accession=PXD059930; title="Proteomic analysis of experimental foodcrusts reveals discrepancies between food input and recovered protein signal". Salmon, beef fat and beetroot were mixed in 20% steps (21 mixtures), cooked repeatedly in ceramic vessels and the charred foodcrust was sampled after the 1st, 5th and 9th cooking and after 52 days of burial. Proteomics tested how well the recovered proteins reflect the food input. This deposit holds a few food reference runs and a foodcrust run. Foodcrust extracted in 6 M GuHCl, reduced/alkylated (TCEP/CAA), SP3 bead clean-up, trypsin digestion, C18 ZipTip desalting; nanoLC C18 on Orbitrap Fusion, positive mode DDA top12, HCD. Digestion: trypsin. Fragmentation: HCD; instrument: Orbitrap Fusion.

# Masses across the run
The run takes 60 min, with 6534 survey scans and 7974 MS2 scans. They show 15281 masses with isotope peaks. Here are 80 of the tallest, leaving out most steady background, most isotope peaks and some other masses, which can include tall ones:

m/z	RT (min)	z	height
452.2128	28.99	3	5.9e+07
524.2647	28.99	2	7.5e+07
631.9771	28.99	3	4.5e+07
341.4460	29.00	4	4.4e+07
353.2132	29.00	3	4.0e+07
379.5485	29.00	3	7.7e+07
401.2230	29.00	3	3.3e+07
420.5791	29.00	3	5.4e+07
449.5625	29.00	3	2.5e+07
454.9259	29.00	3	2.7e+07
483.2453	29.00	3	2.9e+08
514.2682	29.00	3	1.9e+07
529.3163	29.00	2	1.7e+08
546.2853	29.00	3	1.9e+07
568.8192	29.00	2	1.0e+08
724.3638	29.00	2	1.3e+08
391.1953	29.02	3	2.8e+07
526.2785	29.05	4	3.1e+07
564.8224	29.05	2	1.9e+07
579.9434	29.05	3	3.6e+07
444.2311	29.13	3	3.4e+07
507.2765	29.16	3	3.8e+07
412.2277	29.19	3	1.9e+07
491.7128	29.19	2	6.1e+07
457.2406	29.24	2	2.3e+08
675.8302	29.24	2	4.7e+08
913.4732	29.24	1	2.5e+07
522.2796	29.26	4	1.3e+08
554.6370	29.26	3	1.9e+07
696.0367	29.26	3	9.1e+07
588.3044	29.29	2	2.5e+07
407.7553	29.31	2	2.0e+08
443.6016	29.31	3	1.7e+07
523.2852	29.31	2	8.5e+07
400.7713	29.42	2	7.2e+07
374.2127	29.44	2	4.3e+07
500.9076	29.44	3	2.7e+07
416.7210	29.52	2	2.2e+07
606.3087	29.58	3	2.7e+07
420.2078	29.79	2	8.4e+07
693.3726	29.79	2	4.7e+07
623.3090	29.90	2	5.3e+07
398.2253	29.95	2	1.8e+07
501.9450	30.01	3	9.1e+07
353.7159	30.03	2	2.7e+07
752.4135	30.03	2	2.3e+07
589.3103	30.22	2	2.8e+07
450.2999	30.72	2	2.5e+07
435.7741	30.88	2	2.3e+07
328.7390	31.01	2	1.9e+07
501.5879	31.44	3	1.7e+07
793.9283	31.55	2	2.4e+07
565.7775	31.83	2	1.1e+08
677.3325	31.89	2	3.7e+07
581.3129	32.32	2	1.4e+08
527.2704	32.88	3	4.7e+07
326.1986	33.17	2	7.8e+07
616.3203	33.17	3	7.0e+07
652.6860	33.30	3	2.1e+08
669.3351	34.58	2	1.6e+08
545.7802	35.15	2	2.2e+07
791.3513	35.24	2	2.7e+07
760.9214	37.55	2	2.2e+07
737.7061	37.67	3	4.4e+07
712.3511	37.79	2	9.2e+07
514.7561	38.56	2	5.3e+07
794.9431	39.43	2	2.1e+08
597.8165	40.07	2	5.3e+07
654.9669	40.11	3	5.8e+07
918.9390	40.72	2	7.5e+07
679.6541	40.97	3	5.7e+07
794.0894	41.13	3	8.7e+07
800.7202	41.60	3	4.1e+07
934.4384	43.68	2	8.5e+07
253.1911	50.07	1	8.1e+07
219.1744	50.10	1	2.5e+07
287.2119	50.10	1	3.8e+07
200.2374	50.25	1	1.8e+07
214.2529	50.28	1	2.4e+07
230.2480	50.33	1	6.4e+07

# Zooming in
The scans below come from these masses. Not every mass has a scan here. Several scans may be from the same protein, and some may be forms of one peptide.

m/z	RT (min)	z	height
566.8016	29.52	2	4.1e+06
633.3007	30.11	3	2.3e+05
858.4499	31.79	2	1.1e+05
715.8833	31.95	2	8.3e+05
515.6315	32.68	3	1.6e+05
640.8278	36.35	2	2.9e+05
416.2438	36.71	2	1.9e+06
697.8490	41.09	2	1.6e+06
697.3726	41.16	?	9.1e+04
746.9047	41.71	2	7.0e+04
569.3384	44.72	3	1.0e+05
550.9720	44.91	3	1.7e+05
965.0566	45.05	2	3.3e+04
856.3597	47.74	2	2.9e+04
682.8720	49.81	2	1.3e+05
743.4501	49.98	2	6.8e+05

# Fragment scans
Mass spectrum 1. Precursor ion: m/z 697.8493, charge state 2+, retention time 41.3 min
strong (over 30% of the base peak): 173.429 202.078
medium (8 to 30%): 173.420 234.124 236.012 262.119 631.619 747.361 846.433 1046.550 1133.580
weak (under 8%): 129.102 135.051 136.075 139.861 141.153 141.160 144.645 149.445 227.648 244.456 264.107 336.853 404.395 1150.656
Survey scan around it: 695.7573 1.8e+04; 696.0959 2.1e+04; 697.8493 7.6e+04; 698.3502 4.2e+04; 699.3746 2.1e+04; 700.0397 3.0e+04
Putative IDs:
1. NFSSIVSAVEEGR	90%
Protein: Calcium-transporting ATPase (atp2a1l, A0A1S3NFL1, Salmo salar)
Peaks accounted for: 234.124 -> a2 | 262.119 -> b2 | 747.361 -> y7 | 846.433 -> y8 | 1046.550 -> y10 | 1133.580 -> y11

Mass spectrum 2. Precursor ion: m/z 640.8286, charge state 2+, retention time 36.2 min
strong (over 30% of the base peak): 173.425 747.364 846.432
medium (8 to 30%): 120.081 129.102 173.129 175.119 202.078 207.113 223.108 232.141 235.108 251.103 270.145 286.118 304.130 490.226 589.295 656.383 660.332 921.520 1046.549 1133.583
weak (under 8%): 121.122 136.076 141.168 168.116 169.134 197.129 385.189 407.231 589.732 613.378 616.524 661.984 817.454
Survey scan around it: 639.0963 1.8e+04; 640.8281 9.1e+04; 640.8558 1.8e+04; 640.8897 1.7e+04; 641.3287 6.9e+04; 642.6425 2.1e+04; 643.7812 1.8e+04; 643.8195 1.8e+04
Compared with scan 1, this peptide measures about 114.04 Da lighter. The peaks in common include that scan's y7, y8, y10 and y11.
Putative IDs:
1. FSSIVSAVEEGR	99%
Protein: Calcium-transporting ATPase (atp2a1l, A0A1S3NFL1, Salmo salar)
Peaks accounted for: 120.081 -> imm. F | 175.119 -> y1 | 207.113 -> a2 | 232.141 -> y2 | 235.108 -> b2 | 304.130 -> b3-18 | 490.226 -> y4 | 589.295 -> y5 | 660.332 -> y6 | 747.364 -> y7 | 846.432 -> y8 | 1046.549 -> y10 | 1133.583 -> y11

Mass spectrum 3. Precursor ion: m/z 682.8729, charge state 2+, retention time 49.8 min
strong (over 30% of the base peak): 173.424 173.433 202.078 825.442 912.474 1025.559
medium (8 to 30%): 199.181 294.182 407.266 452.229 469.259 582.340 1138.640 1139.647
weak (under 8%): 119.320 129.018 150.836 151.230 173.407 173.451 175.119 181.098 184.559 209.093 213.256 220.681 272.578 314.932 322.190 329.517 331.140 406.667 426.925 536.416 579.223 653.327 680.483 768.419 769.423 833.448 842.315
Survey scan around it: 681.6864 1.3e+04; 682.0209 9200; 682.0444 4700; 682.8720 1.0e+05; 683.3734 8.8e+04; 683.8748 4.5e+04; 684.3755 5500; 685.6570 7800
Putative IDs:
1. EPLISGWLFFR	99%
Protein: Calcium-transporting ATPase (atp2a1l, A0A1S3NFL1, Salmo salar)
Peaks accounted for: 175.119 -> y1 | 209.093 -> b2-18 | 322.190 -> y2 | 331.140 -> internal-SGW | 452.229 -> y3-17 | 469.259 -> y3 | 582.340 -> y4 | 768.419 -> y5 | 825.442 -> y6 | 912.474 -> y7 | 1025.559 -> y8 | 1138.640 -> y9

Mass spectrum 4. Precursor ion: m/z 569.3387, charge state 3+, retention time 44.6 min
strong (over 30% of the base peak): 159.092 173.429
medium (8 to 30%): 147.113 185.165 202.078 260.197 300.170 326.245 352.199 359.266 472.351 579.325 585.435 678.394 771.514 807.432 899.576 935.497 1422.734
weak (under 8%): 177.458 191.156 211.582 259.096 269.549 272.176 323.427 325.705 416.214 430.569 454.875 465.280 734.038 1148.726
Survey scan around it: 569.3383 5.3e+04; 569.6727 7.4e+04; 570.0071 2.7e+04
Putative IDs:
1. LTHLNVEQWLIVLK	99%
Protein: Calcium-transporting ATPase (atp2a1l, A0A1S3NFL1, Salmo salar)
Peaks accounted for: 147.113 -> y1 | 159.092 -> imm. W | 260.197 -> y2 | 272.176 -> internal-WL-28 | 300.170 -> internal-WL | 326.245 -> internal-LIV | 352.199 -> b3 | 359.266 -> y3 | 465.280 -> b4 | 472.351 -> y4 | 579.325 -> b5 | 585.435 -> y5 | 678.394 -> b6 | 771.514 -> y6 | 807.432 -> b7 | 899.576 -> y7 | 935.497 -> b8

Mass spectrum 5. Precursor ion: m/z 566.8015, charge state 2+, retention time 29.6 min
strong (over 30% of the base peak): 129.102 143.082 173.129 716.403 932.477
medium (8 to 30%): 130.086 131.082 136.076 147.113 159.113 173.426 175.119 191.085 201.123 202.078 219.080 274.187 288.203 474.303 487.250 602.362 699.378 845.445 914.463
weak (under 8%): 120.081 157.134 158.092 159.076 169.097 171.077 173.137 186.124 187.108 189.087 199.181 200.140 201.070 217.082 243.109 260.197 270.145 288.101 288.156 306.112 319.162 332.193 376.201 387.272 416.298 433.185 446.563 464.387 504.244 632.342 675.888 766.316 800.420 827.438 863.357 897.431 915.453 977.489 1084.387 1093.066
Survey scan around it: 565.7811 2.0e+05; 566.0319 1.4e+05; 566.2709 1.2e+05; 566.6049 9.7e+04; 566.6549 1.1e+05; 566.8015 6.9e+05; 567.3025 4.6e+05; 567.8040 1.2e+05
Putative IDs:
1. SLSENQSLVR	99%
Protein: Calcium-transporting ATPase (atp2a1l, A0A1S3NFL1, Salmo salar)
Peaks accounted for: 158.092 -> y1-17 | 173.129 -> a2 | 175.119 -> y1 | 189.087 -> internal-SE-28 | 201.123 -> b2 | 217.082 -> internal-SE | 243.109 -> internal-NQ | 270.145 -> b3-18 | 274.187 -> y2 | 288.156 -> b3 | 387.272 -> y3 | 474.303 -> y4 | 602.362 -> y5 | 699.378 -> y6-17 | 716.403 -> y6 | 827.438 -> y7-18 | 845.445 -> y7 | 914.463 -> y8-18 | 915.453 -> y8-17 | 932.477 -> y8

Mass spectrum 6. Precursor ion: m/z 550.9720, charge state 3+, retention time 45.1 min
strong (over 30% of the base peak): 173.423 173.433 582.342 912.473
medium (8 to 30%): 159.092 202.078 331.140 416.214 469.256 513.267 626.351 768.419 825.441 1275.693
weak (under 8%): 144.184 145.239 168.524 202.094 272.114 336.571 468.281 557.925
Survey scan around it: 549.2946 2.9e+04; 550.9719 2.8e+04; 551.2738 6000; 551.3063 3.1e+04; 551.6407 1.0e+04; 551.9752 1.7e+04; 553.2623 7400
Relative to scan 3, the neutral mass is about 286.16 Da heavier. Shared peaks include that scan's y3, y4, y5, y6 and y7.
Putative IDs:
1. SAKEPLISGWLFFR	99%
Protein: Calcium-transporting ATPase (atp2a1l, A0A1S3NFL1, Salmo salar)
Peaks accounted for: 159.092 -> imm. W | 331.140 -> internal-SGW | 416.214 -> b4 | 468.281 -> internal-KEPL | 469.256 -> y3 | 513.267 -> b5 | 582.342 -> y4 | 626.351 -> b6 | 768.419 -> y5 | 825.441 -> y6 | 912.473 -> y7

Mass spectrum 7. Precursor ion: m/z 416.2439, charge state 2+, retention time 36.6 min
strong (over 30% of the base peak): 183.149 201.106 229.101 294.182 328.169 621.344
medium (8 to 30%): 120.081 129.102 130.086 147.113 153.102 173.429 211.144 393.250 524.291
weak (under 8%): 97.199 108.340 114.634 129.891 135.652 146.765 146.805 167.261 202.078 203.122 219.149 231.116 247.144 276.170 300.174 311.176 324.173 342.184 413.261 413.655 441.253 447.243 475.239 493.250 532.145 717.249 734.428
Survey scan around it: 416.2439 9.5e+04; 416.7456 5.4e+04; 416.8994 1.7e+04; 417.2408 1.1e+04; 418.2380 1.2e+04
Putative IDs:
1. PLPMVFK	99%
Protein: Calcium-transporting ATPase (atp2a1l, A0A1S3NFL1, Salmo salar)
Peaks accounted for: 120.081 -> imm. F | 129.102 -> y1-18 | 130.086 -> y1-17 | 147.113 -> y1 | 183.149 -> a2 | 201.106 -> internal-PM-28 | 203.122 -> internal-MV-28 | 211.144 -> b2 | 219.149 -> internal-VF-28 | 229.101 -> internal-PM | 231.116 -> internal-MV | 247.144 -> internal-VF | 276.170 -> y2-18 | 294.182 -> y2 | 311.176 -> y5^2 | 328.169 -> internal-PMV | 342.184 -> internal-LPM | 393.250 -> y3 | 441.253 -> internal-LPMV | 475.239 -> internal-PMVF | 524.291 -> y4 | 621.344 -> y5 | 734.428 -> y6

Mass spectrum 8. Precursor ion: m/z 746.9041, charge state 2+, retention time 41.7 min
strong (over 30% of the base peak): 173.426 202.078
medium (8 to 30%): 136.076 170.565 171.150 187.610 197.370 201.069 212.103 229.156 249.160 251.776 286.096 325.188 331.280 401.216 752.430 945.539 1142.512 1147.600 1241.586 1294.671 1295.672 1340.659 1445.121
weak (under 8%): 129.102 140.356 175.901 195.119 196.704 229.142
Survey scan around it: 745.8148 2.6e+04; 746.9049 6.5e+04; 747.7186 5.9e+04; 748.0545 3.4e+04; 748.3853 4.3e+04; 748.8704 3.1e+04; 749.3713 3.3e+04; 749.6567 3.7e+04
Putative IDs: no confident match

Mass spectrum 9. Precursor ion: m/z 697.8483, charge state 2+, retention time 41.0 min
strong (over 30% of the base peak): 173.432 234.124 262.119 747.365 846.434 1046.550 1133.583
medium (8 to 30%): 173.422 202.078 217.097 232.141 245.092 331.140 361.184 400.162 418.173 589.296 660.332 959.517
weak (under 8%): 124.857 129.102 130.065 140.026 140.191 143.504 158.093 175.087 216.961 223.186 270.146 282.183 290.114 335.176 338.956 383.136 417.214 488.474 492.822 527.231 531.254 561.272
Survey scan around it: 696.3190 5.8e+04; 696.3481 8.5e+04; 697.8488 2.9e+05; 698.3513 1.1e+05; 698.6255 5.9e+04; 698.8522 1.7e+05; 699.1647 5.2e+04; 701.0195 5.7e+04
The same precursor as scan 1 and at about the same time. The peaks in common include scan 1's b2, y7, y8, y10 and y11.
Putative IDs:
1. NFSSIVSAVEEGR	99%
Protein: Calcium-transporting ATPase (atp2a1l, A0A1S3NFL1, Salmo salar)
Peaks accounted for: 158.093 -> y1-17 | 232.141 -> y2 | 234.124 -> a2 | 245.092 -> b2-17 | 262.119 -> b2 | 331.140 -> b3-18 | 361.184 -> y3 | 418.173 -> b4-18 | 531.254 -> b5-18 | 589.296 -> y5 | 660.332 -> y6 | 747.365 -> y7 | 846.434 -> y8 | 959.517 -> y9 | 1046.550 -> y10 | 1133.583 -> y11

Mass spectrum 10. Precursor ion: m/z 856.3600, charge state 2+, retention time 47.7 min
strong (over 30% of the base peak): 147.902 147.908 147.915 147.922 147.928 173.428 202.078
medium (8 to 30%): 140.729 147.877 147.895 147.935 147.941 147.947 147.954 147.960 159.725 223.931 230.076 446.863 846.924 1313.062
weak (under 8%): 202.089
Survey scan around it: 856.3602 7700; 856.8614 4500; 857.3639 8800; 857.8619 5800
Putative IDs: unassigned

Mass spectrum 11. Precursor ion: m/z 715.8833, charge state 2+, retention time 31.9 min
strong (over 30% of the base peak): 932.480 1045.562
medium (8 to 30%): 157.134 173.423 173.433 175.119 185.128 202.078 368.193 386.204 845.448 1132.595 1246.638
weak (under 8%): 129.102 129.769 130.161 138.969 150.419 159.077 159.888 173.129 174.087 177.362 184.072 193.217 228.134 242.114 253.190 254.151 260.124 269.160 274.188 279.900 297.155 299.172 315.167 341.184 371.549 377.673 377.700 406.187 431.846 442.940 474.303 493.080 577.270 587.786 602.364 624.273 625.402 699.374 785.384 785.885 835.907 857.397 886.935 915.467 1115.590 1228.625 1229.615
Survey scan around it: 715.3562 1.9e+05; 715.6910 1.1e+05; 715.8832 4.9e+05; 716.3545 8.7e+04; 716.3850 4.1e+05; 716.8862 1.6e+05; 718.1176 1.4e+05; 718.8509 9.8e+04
Against scan 5, this peptide measures about 298.16 Da heavier. Shared peaks include scan 5's y1, y2, y4, y5, y7 and y8.
Putative IDs:
1. ALNSLSENQSLVR	99%
Protein: Calcium-transporting ATPase (atp2a1l, A0A1S3NFL1, Salmo salar)
Peaks accounted for: 157.134 -> a2 | 175.119 -> y1 | 185.128 -> b2 | 228.134 -> internal-LN | 274.188 -> y2 | 297.155 -> internal-LNS-18 | 299.172 -> b3 | 315.167 -> internal-LNS | 368.193 -> b4-18 | 386.204 -> b4 | 474.303 -> y4 | 602.364 -> y5 | 699.374 -> y6-17 | 845.448 -> y7 | 932.480 -> y8 | 1045.562 -> y9 | 1132.595 -> y10 | 1228.625 -> y11-18 | 1229.615 -> y11-17 | 1246.638 -> y11

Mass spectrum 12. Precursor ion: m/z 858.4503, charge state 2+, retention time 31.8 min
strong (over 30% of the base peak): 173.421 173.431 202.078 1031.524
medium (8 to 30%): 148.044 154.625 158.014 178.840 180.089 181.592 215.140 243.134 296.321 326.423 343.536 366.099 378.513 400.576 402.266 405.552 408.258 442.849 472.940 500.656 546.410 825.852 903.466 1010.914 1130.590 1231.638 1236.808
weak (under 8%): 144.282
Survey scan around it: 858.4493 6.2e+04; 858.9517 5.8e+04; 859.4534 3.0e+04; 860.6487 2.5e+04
Putative IDs:
1. ELIETVQSQSVQQAR	90%
Protein: Protein Ycf2 isoform X1 (LOC106572422, A0A1S3MFU2, Salmo salar)
Peaks accounted for: 215.140 -> a2 | 243.134 -> b2 | 903.466 -> y8 | 1031.524 -> y9 | 1130.590 -> y10 | 1231.638 -> y11

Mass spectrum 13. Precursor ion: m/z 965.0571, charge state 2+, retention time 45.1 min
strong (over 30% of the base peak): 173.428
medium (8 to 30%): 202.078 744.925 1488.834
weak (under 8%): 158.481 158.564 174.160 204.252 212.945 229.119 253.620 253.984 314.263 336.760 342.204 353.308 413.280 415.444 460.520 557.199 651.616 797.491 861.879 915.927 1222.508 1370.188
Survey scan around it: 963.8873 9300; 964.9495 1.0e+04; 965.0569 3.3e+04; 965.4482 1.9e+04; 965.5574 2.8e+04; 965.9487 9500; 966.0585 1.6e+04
Putative IDs:
1. VELVPPSPAEIPQAIAGIK	60%
Protein: ATP synthase subunit g (ATP5L, C0H7F7, Salmo salar), if the peptide is right
Peaks accounted for: 229.119 -> b2 | 342.204 -> b3 | 744.925 -> y15^2 | 797.491 -> y8 | 1488.834 -> y15

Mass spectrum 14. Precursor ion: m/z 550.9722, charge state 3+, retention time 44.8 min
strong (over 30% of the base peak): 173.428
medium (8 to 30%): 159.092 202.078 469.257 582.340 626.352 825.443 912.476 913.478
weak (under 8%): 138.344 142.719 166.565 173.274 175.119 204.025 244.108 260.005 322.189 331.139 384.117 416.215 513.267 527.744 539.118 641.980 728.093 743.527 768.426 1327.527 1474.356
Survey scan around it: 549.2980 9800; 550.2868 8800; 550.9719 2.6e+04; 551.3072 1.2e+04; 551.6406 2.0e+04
Same precursor as scan 6 and at about the same time. The peaks in common include that scan's b4, b5, b6, y3, y4, y5, y6 and y7.
Putative IDs:
1. SAKEPLISGWLFFR	99%
Protein: Calcium-transporting ATPase (atp2a1l, A0A1S3NFL1, Salmo salar)
Peaks accounted for: 159.092 -> imm. W | 175.119 -> y1 | 322.189 -> y2 | 331.139 -> internal-SGW | 416.215 -> b4 | 469.257 -> y3 | 513.267 -> b5 | 582.340 -> y4 | 626.352 -> b6 | 768.426 -> y5 | 825.443 -> y6 | 912.476 -> y7 | 913.478 -> y7+i

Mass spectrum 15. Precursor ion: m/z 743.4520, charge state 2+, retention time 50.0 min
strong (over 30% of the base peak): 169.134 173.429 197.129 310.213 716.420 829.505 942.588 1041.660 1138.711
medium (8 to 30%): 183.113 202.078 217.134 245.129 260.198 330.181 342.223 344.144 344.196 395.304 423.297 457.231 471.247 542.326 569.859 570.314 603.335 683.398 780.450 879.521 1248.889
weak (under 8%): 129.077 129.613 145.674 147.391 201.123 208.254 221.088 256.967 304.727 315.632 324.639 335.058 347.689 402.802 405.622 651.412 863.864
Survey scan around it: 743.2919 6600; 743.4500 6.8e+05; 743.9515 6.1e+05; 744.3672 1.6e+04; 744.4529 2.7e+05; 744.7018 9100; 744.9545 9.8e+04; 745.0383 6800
Putative IDs:
1. LSFPVILIDEVLK	99%
Protein: Calcium-transporting ATPase (atp2a1l, A0A1S3NFL1, Salmo salar)
Peaks accounted for: 169.134 -> internal-PV-28 | 183.113 -> b2-18 | 197.129 -> internal-PV | 201.123 -> b2 | 217.134 -> internal-FP-28 | 245.129 -> internal-FP | 260.198 -> y2 | 310.213 -> internal-PVI | 330.181 -> b3-18 | 344.144 -> internal-DEV | 344.196 -> internal-FPV | 423.297 -> internal-PVIL | 457.231 -> internal-IDEV | 471.247 -> internal-LIDE | 569.859 -> y10^2 | 603.335 -> y5 | 651.412 -> internal-PVILID | 716.420 -> y6 | 829.505 -> y7 | 942.588 -> y8 | 1041.660 -> y9 | 1138.711 -> y10

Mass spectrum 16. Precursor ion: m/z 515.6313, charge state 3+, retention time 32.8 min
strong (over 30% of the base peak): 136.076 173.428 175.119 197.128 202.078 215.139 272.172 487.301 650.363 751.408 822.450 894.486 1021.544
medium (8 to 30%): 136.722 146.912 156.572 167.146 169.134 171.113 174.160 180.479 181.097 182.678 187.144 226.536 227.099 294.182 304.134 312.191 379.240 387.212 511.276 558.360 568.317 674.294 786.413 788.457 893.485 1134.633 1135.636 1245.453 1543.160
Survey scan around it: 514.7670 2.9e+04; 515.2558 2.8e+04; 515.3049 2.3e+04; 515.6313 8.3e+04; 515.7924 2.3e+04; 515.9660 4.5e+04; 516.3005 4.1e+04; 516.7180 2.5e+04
Putative IDs:
1. VPTLIGAAATYSKPR	99%
Protein: ATP synthase subunit g (ATP5L, C0H7F7, Salmo salar)
Peaks accounted for: 136.076 -> imm. Y | 169.134 -> a2 | 171.113 -> internal-IG | 175.119 -> y1 | 187.144 -> internal-TL-28 | 197.128 -> b2 | 215.139 -> internal-TL | 272.172 -> y2 | 294.182 -> internal-PTL-18 | 312.191 -> internal-PTL | 487.301 -> y4 | 511.276 -> y10^2 | 650.363 -> y5 | 751.408 -> y6 | 822.450 -> y7 | 893.485 -> y8 | 894.486 -> y8+i | 1021.544 -> y10 | 1134.633 -> y11 | 1135.636 -> y11+i

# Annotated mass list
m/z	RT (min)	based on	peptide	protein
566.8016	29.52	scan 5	SLSENQSLVR	atp2a1l
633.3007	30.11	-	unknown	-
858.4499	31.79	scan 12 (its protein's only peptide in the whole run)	ELIETVQSQSVQQAR	Protein Ycf2 isoform X1 (A0A1S3MFU2) (rests on one peptide)
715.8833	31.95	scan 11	ALNSLSENQSLVR	atp2a1l
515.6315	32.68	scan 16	VPTLIGAAATYSKPR	ATP5L
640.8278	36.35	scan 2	FSSIVSAVEEGR	atp2a1l
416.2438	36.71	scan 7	PLPMVFK	atp2a1l
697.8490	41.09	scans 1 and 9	NFSSIVSAVEEGR	atp2a1l
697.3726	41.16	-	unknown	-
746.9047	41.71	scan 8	unknown	-
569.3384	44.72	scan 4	LTHLNVEQWLIVLK	atp2a1l
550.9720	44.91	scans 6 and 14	SAKEPLISGWLFFR	atp2a1l
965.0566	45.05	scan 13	VELVPPSPAEIPQAIAGIK (uncertain)	ATP5L, if the peptide is right
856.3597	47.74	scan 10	unknown	-
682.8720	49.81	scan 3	EPLISGWLFFR	atp2a1l
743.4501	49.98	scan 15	LSFPVILIDEVLK	atp2a1l

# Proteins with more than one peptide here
- Scans 1, 2, 3, 4, 5, 6, 7, 9, 11, 14 and 15: 9 peptides of Calcium-transporting ATPase (atp2a1l, A0A1S3NFL1, Salmo salar). These scans cover residues 737-749, 821-834, 910-922 and 950-983 of its 993 residues.